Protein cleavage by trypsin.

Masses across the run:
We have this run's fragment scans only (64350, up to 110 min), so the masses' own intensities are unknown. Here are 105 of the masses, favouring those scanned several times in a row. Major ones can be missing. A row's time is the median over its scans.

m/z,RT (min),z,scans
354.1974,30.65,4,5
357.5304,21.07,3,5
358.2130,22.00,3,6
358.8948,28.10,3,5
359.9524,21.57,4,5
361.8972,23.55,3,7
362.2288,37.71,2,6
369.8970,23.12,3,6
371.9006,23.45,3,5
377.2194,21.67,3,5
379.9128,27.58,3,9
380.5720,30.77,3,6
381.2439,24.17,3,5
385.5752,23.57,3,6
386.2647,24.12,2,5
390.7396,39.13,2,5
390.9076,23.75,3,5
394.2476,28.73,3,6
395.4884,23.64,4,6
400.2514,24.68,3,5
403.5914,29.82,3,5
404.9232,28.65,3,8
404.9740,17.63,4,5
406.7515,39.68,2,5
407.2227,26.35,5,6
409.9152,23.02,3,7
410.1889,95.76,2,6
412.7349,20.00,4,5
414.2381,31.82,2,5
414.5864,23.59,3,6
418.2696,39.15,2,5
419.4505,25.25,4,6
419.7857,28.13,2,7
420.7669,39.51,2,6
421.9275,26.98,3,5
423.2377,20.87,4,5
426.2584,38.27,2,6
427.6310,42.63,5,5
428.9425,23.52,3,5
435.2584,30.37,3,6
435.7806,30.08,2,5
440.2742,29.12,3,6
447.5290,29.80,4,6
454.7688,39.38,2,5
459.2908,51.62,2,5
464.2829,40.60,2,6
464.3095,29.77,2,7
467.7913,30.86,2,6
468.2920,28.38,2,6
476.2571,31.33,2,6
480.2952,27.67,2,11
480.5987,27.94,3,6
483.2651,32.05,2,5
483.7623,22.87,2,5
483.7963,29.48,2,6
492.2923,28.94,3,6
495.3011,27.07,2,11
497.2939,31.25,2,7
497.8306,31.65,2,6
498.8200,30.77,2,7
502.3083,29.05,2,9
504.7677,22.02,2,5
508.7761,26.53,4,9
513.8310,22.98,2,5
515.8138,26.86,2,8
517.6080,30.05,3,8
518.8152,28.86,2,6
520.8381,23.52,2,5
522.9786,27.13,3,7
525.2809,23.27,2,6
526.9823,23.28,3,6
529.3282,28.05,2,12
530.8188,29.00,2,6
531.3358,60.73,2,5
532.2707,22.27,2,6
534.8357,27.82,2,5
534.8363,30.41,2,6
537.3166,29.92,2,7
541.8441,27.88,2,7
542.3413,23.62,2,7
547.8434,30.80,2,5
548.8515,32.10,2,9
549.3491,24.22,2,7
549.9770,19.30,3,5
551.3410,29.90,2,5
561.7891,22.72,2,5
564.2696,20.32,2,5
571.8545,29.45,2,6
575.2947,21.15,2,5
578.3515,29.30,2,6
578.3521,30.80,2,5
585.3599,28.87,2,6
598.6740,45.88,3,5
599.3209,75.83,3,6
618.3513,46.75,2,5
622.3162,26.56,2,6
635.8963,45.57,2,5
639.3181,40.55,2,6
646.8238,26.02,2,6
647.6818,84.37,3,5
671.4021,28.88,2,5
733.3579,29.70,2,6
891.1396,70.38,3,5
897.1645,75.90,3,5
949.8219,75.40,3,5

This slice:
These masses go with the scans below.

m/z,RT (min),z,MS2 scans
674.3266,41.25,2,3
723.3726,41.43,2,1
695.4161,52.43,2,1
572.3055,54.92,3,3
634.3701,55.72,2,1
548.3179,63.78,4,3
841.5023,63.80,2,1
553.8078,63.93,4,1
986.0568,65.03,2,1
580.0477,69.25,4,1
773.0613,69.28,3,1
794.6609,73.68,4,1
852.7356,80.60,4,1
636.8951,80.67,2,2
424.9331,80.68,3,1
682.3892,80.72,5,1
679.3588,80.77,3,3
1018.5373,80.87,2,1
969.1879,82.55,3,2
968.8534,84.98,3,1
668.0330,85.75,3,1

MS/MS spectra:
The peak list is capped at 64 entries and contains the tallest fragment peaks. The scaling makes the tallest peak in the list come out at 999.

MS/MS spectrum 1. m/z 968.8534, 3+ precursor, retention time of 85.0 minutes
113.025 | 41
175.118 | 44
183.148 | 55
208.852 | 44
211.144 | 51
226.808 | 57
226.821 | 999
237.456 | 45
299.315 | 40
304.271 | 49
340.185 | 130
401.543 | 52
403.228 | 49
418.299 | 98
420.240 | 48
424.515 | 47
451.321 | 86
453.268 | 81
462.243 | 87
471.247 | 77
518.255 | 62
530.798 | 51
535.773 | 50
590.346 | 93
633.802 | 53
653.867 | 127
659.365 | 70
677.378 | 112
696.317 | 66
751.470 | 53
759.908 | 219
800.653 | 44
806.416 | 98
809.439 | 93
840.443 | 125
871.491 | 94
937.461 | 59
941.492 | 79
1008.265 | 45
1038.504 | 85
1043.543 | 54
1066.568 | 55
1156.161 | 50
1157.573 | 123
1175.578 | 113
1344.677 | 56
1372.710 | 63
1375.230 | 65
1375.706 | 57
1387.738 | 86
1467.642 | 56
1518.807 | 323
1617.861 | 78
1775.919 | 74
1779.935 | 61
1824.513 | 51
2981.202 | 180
Suggested sequence: [+304.2071]-DGISYTFSIVPNALGK[+304.2071]DDEVR [almost certain, 99%]
Peak identities: 175.118 (y1); 403.228 (y3); 420.240 (b1); 518.255 (y4); 590.346 (b3); 653.867 (y9++); 659.365 (b4-H2O); 677.378 (b4); 840.443 (b5); 941.492 (b6); 1157.573 (b8-H2O); 1175.578 (b8); 1387.738 (b10)

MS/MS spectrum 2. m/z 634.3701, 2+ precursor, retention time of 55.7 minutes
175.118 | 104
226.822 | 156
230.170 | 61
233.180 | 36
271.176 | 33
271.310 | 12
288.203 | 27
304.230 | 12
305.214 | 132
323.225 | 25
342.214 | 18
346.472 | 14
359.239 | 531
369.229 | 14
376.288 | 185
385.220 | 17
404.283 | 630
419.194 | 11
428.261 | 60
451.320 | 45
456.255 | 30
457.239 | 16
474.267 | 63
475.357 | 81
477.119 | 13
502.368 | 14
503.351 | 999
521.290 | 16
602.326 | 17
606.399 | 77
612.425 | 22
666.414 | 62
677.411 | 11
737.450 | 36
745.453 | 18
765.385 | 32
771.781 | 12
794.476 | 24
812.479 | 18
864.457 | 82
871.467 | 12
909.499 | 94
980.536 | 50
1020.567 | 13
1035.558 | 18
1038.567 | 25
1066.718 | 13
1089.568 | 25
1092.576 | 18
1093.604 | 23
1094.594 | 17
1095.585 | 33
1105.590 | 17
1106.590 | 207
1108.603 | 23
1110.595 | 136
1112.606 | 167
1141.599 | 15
Suggested sequence: [+304.2071]-VVYAGN[+0.9840]ALR [almost certain, 99%]
Peak identities: 175.118 (y1); 271.176 (y2-NH3); 288.203 (y2); 305.214 (whole tag); 342.214 (y3-NH3); 359.239 (y3); 376.288 (a1); 404.283 (b1); 456.255 (y4-H2O); 457.239 (y4-NH3); 474.267 (y4); 475.357 (a2); 503.351 (b2); 602.326 (y6); 666.414 (b3); 737.450 (b4); 765.385 (y7); 794.476 (b5); 864.457 (y8); 909.499 (b6); 980.536 (b7)

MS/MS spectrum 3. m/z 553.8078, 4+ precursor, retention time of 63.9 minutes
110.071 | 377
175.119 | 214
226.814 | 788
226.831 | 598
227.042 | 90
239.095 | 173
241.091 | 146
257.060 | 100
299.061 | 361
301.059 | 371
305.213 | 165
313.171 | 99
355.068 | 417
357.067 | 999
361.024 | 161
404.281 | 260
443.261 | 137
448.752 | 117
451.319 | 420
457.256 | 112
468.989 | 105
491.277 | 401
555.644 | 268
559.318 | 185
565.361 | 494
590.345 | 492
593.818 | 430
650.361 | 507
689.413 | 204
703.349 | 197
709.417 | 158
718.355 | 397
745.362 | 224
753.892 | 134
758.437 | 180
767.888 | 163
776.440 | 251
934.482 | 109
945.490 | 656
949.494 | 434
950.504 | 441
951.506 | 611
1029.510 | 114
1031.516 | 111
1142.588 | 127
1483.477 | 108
Suggested sequence: [+304.2071]-GEVVSHIASDNVLGGK[+304.2071] with a sodium ion in place of a proton (+21.982 Da); the site is not settled [highly likely, 90%]
Peak identities: 110.071 (Imm-H); 305.213 (whole tag); 451.319 (y1); 457.256 (b6++); 491.277 (b2); 565.361 (y3); 590.345 (b3); 593.818 (y9++); 650.361 (y10++); 689.413 (b4); 718.355 (b11++); 753.892 (y12-NH3++); 758.437 (b5-H2O); 767.888 (b12++); 776.440 (b5)

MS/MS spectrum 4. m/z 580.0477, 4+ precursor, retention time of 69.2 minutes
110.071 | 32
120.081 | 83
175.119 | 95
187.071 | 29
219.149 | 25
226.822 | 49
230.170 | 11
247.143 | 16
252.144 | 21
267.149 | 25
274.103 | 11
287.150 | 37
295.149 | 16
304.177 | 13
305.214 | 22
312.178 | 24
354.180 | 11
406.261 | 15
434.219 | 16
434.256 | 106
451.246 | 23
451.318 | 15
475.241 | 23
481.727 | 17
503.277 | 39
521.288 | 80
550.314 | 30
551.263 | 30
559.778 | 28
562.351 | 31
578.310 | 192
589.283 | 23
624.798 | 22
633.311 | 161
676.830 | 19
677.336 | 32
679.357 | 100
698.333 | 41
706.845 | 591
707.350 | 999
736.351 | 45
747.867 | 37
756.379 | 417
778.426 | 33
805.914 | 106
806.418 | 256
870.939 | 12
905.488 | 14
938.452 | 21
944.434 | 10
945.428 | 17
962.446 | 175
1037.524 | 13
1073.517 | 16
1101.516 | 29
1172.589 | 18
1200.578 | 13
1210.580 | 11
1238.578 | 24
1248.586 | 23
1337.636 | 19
Suggested sequence: [+304.2071]-ESGEVVFFRPEFNYHR [almost certain, 99%]
Peak identities: 110.071 (Imm-H); 120.081 (Imm-F); 175.119 (y1); 187.071 (GE internal); 219.149 (VF-CO internal); 247.143 (VF internal); 274.103 (SGE internal); 295.149 (y4++); 304.177 (FR internal); 305.214 (whole tag); 312.178 (y2); 406.261 (a1); 434.256 (b1); 451.246 (FFR internal); 475.241 (y3); 481.727 (y7++); 503.277 (b2-H2O); 521.288 (b2); 550.314 (a3); 551.263 (y8-NH3++); 559.778 (y8++); 578.310 (b3); 589.283 (y4); 624.798 (y9-NH3++); 633.311 (y9++); 679.357 (a4); 698.333 (y10-NH3++); 706.845 (y10++); 707.350 (b4); 736.351 (y5); 747.867 (y11-NH3++); 756.379 (y11++); 778.426 (a5); 805.914 (y12++); 806.418 (b5); 905.488 (b6); 944.434 (y7-H2O); 945.428 (y7-NH3); 962.446 (y7); 1101.516 (y8-NH3); 1248.586 (y9-NH3)

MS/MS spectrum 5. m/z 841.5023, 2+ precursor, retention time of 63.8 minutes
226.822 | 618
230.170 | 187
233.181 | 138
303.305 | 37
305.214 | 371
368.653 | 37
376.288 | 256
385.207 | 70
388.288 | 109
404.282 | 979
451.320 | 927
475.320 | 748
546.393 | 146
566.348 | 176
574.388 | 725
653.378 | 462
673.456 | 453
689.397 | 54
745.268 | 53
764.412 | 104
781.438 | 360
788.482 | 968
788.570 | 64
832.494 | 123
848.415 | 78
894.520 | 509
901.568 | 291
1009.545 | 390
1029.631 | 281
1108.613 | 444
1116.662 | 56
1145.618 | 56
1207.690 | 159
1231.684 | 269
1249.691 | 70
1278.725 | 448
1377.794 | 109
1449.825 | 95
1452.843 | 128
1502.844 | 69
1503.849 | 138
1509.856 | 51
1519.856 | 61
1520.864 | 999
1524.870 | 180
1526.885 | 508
Suggested sequence: [+304.2071]-VAVVDIQSDK[+304.2071] [almost certain, 99%]
Peak identities: 305.214 (whole tag); 376.288 (a1); 385.207 (AVVD internal); 404.282 (b1); 451.320 (y1); 475.320 (b2); 546.393 (a3); 566.348 (y2); 574.388 (b3); 653.378 (y3); 673.456 (b4); 764.412 (y4-NH3); 781.438 (y4); 788.482 (b5); 832.494 (p-H2O++); 894.520 (y5); 901.568 (b6); 1009.545 (y6); 1029.631 (b7); 1108.613 (y7); 1116.662 (b8); 1207.690 (y8); 1231.684 (b9); 1278.725 (y9)

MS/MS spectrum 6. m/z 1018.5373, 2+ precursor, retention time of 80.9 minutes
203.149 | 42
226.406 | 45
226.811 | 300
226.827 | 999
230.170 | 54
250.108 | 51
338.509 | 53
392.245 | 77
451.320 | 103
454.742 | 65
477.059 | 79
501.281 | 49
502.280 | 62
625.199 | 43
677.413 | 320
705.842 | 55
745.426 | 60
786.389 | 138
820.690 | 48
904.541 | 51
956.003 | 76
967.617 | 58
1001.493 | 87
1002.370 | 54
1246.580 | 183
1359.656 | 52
Suggested sequence: [+304.2071]-SFFAEDMNLPEK[+304.2071] [almost certain, 99%]
Peak identities: 392.245 (b1); 451.320 (y1); 677.413 (y3); 904.541 (y5); 1001.493 (b6); 1246.580 (b8); 1359.656 (b9)

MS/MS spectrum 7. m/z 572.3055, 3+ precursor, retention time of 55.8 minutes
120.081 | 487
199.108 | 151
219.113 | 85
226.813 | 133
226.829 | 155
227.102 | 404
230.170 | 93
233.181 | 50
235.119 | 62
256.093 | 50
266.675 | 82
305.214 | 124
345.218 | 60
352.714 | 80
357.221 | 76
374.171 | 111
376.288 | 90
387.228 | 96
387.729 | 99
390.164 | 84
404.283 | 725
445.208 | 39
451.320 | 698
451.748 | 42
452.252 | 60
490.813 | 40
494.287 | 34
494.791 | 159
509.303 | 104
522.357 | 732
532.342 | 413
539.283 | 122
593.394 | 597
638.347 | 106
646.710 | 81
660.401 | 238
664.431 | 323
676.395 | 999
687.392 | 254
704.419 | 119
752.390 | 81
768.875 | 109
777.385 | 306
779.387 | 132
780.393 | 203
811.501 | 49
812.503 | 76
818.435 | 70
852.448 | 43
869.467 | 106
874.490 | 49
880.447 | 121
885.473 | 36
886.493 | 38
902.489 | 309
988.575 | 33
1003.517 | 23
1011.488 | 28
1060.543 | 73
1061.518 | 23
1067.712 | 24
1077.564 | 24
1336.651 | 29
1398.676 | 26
Suggested sequence: [+304.2071]-GFEGGQMPLYRR [almost certain, 99%]
Peak identities: 120.081 (Imm-F); 305.214 (whole tag); 352.714 (y5++); 494.287 (y3); 509.303 (b2); 539.283 (y9++); 638.347 (b3); 687.392 (y5-NH3); 704.419 (y5); 752.390 (b5); 818.435 (y6-NH3); 852.448 (a6); 880.447 (b6); 1003.517 (y8-NH3); 1011.488 (b7); 1060.543 (y9-NH3); 1077.564 (y9); 1336.651 (y11-NH3)

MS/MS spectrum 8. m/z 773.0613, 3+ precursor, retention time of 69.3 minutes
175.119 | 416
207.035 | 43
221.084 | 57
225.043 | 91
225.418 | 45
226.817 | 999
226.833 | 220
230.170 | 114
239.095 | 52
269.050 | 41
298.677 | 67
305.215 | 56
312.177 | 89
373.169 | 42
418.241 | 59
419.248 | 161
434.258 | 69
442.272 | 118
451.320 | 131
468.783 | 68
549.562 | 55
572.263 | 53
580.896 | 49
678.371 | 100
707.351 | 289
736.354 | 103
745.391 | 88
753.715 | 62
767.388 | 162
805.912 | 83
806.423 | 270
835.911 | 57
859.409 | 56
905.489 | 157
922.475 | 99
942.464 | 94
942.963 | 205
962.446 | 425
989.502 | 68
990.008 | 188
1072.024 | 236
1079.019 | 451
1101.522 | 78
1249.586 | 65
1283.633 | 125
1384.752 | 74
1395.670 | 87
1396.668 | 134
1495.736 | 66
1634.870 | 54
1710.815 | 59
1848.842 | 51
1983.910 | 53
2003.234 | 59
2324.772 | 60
The same neutral mass as scan 4, at another charge and at about the same time. The peaks in common include scan 4's b4, b5, b6, y1, y2, y5, y7 and y12++.
Suggested sequence: [+304.2071]-ESGEVVFFRPEFNYHR [almost certain, 99%]
Peak identities: 175.119 (y1); 305.215 (whole tag); 312.177 (y2); 373.169 (SGEV internal); 434.258 (b1); 572.263 (y4-NH3); 678.371 (b9++); 707.351 (b4); 736.354 (y5); 767.388 (p-NH3+++); 805.912 (y12++); 806.423 (b5); 905.489 (b6); 942.464 (y15++); 942.963 (y15++ M+1); 962.446 (y7); 1072.024 (b15++); 1101.522 (y8-NH3); 1395.670 (y10-NH3); 1396.668 (y10-NH3 M+1)

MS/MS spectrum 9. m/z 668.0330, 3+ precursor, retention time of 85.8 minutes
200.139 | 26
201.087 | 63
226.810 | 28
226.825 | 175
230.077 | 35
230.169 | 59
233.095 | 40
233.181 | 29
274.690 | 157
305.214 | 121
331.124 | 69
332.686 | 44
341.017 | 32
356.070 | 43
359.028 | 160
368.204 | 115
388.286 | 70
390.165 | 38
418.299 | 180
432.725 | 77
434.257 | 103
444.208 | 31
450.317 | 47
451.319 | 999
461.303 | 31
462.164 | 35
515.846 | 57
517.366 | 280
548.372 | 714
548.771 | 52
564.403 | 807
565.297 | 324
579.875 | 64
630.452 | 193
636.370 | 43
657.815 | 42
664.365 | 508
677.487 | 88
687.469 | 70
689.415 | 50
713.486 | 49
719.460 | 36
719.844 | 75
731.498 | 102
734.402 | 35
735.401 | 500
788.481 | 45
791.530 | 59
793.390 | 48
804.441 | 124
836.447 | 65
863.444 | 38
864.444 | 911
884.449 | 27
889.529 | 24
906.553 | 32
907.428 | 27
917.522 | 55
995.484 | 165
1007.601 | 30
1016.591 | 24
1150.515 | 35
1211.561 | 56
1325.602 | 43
Suggested sequence: [+304.2071]-EMVAEMTDNLLK[+304.2071] [almost certain, 99%]
Peak identities: 201.087 (AE internal); 230.077 (DN internal); 233.095 (MT internal); 305.214 (whole tag); 331.124 (TDN internal); 434.257 (b1); 444.208 (TDNL internal); 451.319 (y1); 462.164 (MTDN internal); 564.403 (y2); 565.297 (b2); 636.370 (a3); 664.365 (b3); 677.487 (y3); 735.401 (b4); 791.530 (y4); 836.447 (a5); 864.444 (b5); 889.529 (y5-NH3); 906.553 (y5); 995.484 (b6); 1007.601 (y6); 1211.561 (b8); 1325.602 (b9)

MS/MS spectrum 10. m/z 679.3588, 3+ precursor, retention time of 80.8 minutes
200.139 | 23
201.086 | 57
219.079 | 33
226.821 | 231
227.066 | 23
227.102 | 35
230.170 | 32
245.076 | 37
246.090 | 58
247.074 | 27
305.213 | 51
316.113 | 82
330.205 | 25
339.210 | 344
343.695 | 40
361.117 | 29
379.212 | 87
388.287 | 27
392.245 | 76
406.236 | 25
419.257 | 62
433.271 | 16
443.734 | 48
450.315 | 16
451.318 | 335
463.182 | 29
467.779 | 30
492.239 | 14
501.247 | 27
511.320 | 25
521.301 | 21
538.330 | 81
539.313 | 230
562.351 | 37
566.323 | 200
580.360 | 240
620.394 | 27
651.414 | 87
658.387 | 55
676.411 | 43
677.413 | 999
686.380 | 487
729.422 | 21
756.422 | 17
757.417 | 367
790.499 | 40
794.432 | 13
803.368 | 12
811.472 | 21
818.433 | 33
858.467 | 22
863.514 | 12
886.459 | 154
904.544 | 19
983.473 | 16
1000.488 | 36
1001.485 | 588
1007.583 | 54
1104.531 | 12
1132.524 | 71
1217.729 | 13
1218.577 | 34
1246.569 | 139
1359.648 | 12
Same neutral mass as scan 6, at another charge and at about the same time. Recurring here: scan 6's b1, b6, b8, b9, y1, y3 and y5.
Suggested sequence: [+304.2071]-SFFAEDMNLPEK[+304.2071] [almost certain, 99%]
Peak identities: 201.086 (AE internal); 219.079 (DM-CO internal); 227.066 (ED-H2O internal); 227.102 (PE internal); 245.076 (ED internal); 246.090 (MN internal); 247.074 (DM internal); 305.213 (whole tag); 316.113 (AED internal); 330.205 (y3-H2O++); 339.210 (y3++); 361.117 (DMN internal); 392.245 (b1); 451.318 (y1); 463.182 (FAED internal); 511.320 (a2); 521.301 (b2-H2O); 539.313 (b2); 562.351 (y2-H2O); 580.360 (y2); 658.387 (a3); 677.413 (y3); 686.380 (b3); 729.422 (a4); 757.417 (b4); 790.499 (y4); 858.467 (a5); 886.459 (b5); 904.544 (y5); 983.473 (b6-H2O); 1001.485 (b6); 1104.531 (a7); 1132.524 (b7); 1218.577 (a8); 1246.569 (b8); 1359.648 (b9)

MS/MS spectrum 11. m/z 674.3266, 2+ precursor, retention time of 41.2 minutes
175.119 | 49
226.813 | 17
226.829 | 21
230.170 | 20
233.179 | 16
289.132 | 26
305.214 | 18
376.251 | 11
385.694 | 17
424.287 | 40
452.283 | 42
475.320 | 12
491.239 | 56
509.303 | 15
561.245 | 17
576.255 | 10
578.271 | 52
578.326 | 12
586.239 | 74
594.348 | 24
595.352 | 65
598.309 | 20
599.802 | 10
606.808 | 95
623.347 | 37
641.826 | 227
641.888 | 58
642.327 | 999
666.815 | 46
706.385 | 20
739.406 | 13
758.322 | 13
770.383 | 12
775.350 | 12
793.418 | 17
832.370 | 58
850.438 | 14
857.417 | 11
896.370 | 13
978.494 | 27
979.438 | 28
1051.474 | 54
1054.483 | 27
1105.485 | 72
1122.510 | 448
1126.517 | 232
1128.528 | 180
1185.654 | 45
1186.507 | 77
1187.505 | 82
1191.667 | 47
Suggested sequence: [+304.2071]-FGNM[+15.9949]SGQMR [highly likely, 90%]
Peak identities: 175.119 (y1); 289.132 (y2-NH3); 305.214 (whole tag); 424.287 (a1); 452.283 (b1); 491.239 (y4); 509.303 (b2); 561.245 (y5-NH3); 578.271 (y5); 595.352 (a3); 623.347 (b3); 642.327 (p-CH4SO++); 706.385 (b4-CH4SO); 770.383 (b4); 775.350 (y7-CH4SO); 793.418 (b5-CH4SO); 832.370 (y8-CH4SO); 850.438 (b6-CH4SO); 857.417 (b5); 896.370 (y8); 978.494 (b7-CH4SO)

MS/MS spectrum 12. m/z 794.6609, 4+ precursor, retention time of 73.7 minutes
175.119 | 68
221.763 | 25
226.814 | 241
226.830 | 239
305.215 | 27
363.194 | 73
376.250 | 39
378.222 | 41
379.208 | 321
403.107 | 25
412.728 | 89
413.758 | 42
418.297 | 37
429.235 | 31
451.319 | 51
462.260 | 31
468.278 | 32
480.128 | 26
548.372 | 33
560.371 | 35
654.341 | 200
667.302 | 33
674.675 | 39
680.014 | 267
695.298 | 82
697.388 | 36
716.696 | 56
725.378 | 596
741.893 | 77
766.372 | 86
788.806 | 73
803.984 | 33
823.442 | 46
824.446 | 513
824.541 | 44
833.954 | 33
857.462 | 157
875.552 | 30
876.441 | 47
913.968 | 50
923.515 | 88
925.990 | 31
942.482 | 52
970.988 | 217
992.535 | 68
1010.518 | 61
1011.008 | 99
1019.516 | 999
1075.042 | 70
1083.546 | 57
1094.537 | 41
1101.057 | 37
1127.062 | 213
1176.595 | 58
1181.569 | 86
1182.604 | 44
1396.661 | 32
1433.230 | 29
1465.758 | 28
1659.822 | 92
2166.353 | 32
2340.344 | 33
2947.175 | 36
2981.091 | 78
Suggested sequence: [+304.2071]-YGEAVVSQPGGC[+57.0215]AIGSRPIDLHLDGFR [almost certain, 99%]
Peak identities: 175.119 (y1); 305.215 (whole tag); 379.208 (y3); 429.235 (y7++); 468.278 (b1); 654.341 (b3); 680.014 (y19+++); 697.388 (a4); 725.378 (b4); 741.893 (y13++); 824.446 (b5); 833.954 (y15++); 857.462 (y7); 913.968 (y16++); 923.515 (b6); 942.482 (y17++); 970.988 (y18++); 992.535 (b7-H2O); 1010.518 (y19-H2O++); 1011.008 (y19-NH3++); 1019.516 (y19++); 1075.042 (y20-NH3++); 1083.546 (y20++); 1127.062 (y21++); 1176.595 (y22++); 1465.758 (y13-NH3)

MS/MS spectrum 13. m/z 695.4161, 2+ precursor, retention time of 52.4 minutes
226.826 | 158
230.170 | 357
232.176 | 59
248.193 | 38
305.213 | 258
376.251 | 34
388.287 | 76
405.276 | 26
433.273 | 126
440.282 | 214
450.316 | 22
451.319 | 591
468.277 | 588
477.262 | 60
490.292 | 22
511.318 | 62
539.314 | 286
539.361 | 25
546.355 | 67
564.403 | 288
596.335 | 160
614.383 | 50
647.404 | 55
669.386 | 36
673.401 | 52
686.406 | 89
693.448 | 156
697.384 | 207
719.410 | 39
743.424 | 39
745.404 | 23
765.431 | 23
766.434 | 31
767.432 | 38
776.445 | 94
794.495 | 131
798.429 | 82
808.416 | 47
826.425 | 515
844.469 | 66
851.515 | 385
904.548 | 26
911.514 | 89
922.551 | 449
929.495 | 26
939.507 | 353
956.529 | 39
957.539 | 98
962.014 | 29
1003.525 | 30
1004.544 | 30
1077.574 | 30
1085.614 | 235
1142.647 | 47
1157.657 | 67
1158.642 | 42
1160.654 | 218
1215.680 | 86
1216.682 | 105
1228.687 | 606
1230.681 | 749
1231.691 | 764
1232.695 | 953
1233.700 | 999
Suggested sequence: [+304.2071]-YAGTELK[+304.2071] [almost certain, 99%]
Peak identities: 305.213 (whole tag); 440.282 (a1); 451.319 (y1); 468.277 (b1); 511.318 (a2); 539.314 (b2); 564.403 (y2); 596.335 (b3); 669.386 (a4); 686.406 (p-H2O++); 693.448 (y3); 697.384 (b4); 794.495 (y4); 798.429 (a5); 808.416 (b5-H2O); 826.425 (b5); 851.515 (y5); 904.548 (y6-H2O); 911.514 (a6); 922.551 (y6); 939.507 (b6)

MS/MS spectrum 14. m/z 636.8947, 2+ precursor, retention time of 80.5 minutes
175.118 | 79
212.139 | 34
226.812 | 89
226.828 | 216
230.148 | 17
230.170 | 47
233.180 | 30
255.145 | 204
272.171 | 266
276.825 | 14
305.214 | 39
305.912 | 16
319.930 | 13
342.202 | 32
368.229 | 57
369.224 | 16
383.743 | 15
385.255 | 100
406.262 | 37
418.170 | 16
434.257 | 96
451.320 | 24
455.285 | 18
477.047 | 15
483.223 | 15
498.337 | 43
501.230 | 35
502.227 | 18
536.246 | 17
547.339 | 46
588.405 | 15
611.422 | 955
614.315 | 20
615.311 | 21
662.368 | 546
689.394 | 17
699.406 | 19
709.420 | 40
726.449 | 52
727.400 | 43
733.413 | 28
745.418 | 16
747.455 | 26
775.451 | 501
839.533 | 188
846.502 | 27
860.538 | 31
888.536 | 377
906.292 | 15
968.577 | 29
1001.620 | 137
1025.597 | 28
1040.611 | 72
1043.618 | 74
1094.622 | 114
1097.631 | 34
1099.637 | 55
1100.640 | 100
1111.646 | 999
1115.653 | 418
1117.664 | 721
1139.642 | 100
Suggested sequence: [+304.2071]-ELDLIIPR [almost certain, 99%]
Peak identities: 175.118 (y1); 255.145 (y2-NH3); 272.171 (y2); 305.214 (whole tag); 342.202 (LDL internal); 368.229 (y3-NH3); 385.255 (y3); 406.262 (a1); 434.257 (b1); 455.285 (LDLI internal); 498.337 (y4); 547.339 (b2); 611.422 (y5); 662.368 (b3); 709.420 (y6-NH3); 726.449 (y6); 747.455 (a4); 775.451 (b4); 839.533 (y7); 860.538 (a5); 888.536 (b5); 1001.620 (b6)

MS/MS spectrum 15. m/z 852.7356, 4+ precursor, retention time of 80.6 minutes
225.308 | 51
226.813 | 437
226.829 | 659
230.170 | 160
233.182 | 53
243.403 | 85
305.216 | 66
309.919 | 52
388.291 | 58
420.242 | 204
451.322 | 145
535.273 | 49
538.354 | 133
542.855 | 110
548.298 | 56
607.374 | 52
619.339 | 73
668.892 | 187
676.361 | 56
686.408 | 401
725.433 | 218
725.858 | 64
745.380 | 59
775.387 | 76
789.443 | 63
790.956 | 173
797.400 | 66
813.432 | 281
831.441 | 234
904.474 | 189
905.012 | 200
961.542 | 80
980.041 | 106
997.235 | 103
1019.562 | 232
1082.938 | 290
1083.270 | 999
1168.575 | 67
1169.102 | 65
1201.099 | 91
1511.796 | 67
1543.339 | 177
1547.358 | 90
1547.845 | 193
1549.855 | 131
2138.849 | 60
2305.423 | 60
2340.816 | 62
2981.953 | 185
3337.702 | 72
Suggested sequence: [+304.2071]-DQAGIDK[+304.2071]IMIDLDGTENK[+304.2071]SK[+304.2071] [almost certain, 99%]
Peak identities: 305.216 (whole tag); 420.242 (b1); 451.322 (y1); 538.354 (y2); 542.855 (y4++); 548.298 (b2); 607.374 (y5++); 619.339 (b3); 668.892 (b7++); 676.361 (b4); 686.408 (y7++); 725.433 (b8++); 789.443 (b5); 790.956 (b9++); 904.474 (b6); 905.012 (b11++); 961.542 (b12++); 980.041 (y12++)

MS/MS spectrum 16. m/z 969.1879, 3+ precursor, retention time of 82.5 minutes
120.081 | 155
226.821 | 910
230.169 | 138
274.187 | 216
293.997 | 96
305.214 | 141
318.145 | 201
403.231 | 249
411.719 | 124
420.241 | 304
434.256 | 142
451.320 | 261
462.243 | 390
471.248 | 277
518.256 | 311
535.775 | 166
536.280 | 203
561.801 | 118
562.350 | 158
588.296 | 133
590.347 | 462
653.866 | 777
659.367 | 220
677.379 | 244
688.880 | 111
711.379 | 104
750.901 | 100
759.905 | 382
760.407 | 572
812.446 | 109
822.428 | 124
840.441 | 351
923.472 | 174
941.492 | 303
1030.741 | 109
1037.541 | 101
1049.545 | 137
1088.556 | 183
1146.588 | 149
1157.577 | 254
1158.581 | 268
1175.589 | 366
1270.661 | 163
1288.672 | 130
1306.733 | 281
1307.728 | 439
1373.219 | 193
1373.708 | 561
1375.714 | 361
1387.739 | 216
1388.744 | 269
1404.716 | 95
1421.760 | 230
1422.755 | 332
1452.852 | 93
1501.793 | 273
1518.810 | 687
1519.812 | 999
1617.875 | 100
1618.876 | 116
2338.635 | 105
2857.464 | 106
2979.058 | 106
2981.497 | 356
Relative to scan 1, this peptide measures about 1.00 Da heavier. The peaks in common include scan 1's b4, b5, b6, b8, b10, y3, y4 and y9++.
Suggested sequence: [+304.2071]-DGISYTFSIVPN[+0.9840]ALGK[+304.2071]DDEVR [almost certain, 99%]
Peak identities: 120.081 (Imm-F); 274.187 (y2); 305.214 (whole tag); 403.231 (y3); 420.241 (b1); 518.256 (y4); 561.801 (y7++); 562.350 (a3); 590.347 (b3); 653.866 (y9++); 659.367 (b4-H2O); 677.379 (b4); 711.379 (y10++); 750.901 (y11-H2O++); 759.905 (y11++); 760.407 (y11++ M+1); 812.446 (a5); 822.428 (b5-H2O); 840.441 (b5); 923.472 (b6-H2O); 941.492 (b6); 1088.556 (b7); 1157.577 (b8-H2O); 1158.581 (b8-H2O M+1); 1175.589 (b8); 1270.661 (b9-H2O); 1288.672 (b9); 1306.733 (y9); 1307.728 (y9 M+1); 1387.739 (b10); 1388.744 (b10 M+1); 1404.716 (y10-NH3); 1421.760 (y10); 1422.755 (y10 M+1); 1501.793 (y11-NH3); 1518.810 (y11); 1519.812 (y11 M+1); 1617.875 (y12); 1618.876 (y12 M+1)

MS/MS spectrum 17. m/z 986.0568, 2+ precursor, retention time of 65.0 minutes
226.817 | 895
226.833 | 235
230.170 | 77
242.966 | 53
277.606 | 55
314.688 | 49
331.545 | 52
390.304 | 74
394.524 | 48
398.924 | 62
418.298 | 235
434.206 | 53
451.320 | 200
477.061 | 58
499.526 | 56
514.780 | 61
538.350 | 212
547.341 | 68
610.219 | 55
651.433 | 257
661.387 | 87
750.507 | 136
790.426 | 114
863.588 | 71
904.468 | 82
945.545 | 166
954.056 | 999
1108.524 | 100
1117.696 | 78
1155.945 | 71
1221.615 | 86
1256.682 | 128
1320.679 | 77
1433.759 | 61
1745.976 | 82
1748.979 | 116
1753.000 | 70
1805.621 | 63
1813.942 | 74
Suggested sequence: [+304.2071]-IENENGM[+15.9949]IVLSK[+304.2071] [almost certain, 99%]
Peak identities: 390.304 (a1); 418.298 (b1); 451.320 (y1); 538.350 (y2); 547.341 (b2); 651.433 (y3); 661.387 (b3); 750.507 (y4); 790.426 (b4); 863.588 (y5); 904.468 (b5); 954.056 (p-CH4SO++); 1108.524 (b7); 1117.696 (y8-CH4SO); 1221.615 (b8); 1256.682 (b9-CH4SO); 1320.679 (b9); 1433.759 (b10)

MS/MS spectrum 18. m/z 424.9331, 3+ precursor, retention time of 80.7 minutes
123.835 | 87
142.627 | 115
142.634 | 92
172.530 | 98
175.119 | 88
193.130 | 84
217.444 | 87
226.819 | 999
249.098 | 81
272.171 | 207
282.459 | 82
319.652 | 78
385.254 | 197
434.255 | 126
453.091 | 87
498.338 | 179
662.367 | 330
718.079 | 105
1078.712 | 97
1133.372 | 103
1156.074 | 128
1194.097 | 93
Same neutral mass as scan 14, in a different charge state and at about the same time. The peaks in common include that scan's b1, b3, y1, y2, y3 and y4.
Suggested sequence: [+304.2071]-ELDLIIPR [almost certain, 99%]
Peak identities: 175.119 (y1); 193.130 (y3++); 272.171 (y2); 385.254 (y3); 434.255 (b1); 498.338 (y4); 662.367 (b3)

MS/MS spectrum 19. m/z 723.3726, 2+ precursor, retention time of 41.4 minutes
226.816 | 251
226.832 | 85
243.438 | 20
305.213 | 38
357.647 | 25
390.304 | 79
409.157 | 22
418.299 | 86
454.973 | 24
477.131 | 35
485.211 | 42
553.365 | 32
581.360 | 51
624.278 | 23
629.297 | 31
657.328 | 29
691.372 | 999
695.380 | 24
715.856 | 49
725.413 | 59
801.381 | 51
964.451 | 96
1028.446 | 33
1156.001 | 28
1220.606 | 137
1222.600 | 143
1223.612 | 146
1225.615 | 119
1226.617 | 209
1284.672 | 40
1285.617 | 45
Suggested sequence: [+304.2071]-IYGSPM[+15.9949]SSAGR [highly likely, 90%]
Peak identities: 305.213 (whole tag); 390.304 (a1); 418.299 (b1); 553.365 (a2); 581.360 (b2); 624.278 (y6); 657.328 (y7-CH4SO); 691.372 (p-CH4SO++); 725.413 (b4); 801.381 (y9-CH4SO); 964.451 (y10-CH4SO); 1028.446 (y10)

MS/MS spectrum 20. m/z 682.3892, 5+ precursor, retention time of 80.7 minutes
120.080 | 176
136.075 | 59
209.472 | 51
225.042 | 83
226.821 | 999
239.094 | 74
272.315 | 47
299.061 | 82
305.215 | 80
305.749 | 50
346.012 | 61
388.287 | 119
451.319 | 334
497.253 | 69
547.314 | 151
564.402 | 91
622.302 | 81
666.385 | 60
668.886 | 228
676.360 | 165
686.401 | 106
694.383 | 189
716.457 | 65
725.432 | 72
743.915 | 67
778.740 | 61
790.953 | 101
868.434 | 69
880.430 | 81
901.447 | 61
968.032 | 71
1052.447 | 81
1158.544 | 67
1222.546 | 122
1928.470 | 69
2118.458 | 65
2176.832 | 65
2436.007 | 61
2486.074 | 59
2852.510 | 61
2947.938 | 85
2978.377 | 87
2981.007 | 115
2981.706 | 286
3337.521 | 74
Same neutral mass as scan 15, at another charge and at about the same time. The peaks in common include that scan's b4, b7++, b8++, b9++, y1 and y7++.
Suggested sequence: [+304.2071]-DQAGIDK[+304.2071]IMIDLDGTENK[+304.2071]SK[+304.2071] [highly likely, 90%]
Peak identities: 305.215 (whole tag); 451.319 (y1); 668.886 (b7++); 676.360 (b4); 686.401 (y7++); 725.432 (b8++); 743.915 (y8++); 790.953 (b9++); 2852.510 (b18-H2O)

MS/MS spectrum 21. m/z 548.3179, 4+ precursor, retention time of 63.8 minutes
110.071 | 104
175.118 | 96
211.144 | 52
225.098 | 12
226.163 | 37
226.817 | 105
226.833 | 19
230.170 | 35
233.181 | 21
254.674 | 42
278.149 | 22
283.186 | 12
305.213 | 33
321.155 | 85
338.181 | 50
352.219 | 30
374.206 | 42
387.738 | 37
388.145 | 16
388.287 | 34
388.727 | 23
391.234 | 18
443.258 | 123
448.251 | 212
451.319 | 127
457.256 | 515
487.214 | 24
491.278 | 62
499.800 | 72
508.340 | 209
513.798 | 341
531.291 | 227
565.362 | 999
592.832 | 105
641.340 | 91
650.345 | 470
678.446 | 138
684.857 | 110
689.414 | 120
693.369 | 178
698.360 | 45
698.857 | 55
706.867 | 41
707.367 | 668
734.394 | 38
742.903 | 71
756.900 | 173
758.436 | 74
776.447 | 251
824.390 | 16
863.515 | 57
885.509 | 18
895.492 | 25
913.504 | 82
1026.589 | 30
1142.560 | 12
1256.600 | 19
Relative to scan 3, the neutral mass is about 21.96 Da lighter. The peaks in common include that scan's b2, b4, b5, b6++, y1 and y3. Shifted by that mass, divided by the ion's charge: scan 3's b11++ to 707.367, b12++ to 756.900.
Suggested sequence: [+304.2071]-GEVVSHIASDNVLGGK[+304.2071] [highly likely, 90%]
Peak identities: 110.071 (Imm-H); 225.098 (SH internal); 226.163 (y1++); 254.674 (y2++); 283.186 (y3++); 305.213 (whole tag); 338.181 (SHI internal); 388.145 (ASDN internal); 448.251 (b6-H2O++); 451.319 (y1); 457.256 (b6++); 491.278 (b2); 508.340 (y2); 513.798 (b7++); 565.362 (y3); 592.832 (b9++); 641.340 (b10-H2O++); 650.345 (b10++); 678.446 (y4); 689.414 (b4); 698.360 (b11-H2O++); 698.857 (b11-NH3++); 707.367 (b11++); 742.903 (y12-NH3++); 756.900 (b12++); 758.436 (b5-H2O); 776.447 (b5); 885.509 (a6); 895.492 (b6-H2O); 913.504 (b6); 1026.589 (b7)

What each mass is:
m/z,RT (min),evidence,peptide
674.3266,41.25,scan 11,[+304.2071]-FGNM[+15.9949]SGQMR
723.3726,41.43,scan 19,[+304.2071]-IYGSPM[+15.9949]SSAGR
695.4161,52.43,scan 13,[+304.2071]-YAGTELK[+304.2071]
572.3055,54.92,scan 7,[+304.2071]-GFEGGQMPLYRR
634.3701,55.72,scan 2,[+304.2071]-VVYAGN[+0.9840]ALR
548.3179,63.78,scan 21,[+304.2071]-GEVVSHIASDNVLGGK[+304.2071]
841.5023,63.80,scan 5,[+304.2071]-VAVVDIQSDK[+304.2071]
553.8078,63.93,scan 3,[+304.2071]-GEVVSHIASDNVLGGK[+304.2071] with a sodium ion in place of a proton (+21.982 Da) (unlocalised)
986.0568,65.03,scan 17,[+304.2071]-IENENGM[+15.9949]IVLSK[+304.2071]
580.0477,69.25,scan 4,[+304.2071]-ESGEVVFFRPEFNYHR
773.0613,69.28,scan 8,[+304.2071]-ESGEVVFFRPEFNYHR
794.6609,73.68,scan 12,[+304.2071]-YGEAVVSQPGGC[+57.0215]AIGSRPIDLHLDGFR
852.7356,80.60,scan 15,[+304.2071]-DQAGIDK[+304.2071]IMIDLDGTENK[+304.2071]SK[+304.2071]
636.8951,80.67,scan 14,[+304.2071]-ELDLIIPR
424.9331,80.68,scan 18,[+304.2071]-ELDLIIPR
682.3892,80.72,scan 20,[+304.2071]-DQAGIDK[+304.2071]IMIDLDGTENK[+304.2071]SK[+304.2071]
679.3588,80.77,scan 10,[+304.2071]-SFFAEDMNLPEK[+304.2071]
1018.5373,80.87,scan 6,[+304.2071]-SFFAEDMNLPEK[+304.2071]
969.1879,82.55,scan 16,[+304.2071]-DGISYTFSIVPN[+0.9840]ALGK[+304.2071]DDEVR
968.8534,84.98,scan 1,[+304.2071]-DGISYTFSIVPNALGK[+304.2071]DDEVR
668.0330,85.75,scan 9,[+304.2071]-EMVAEMTDNLLK[+304.2071]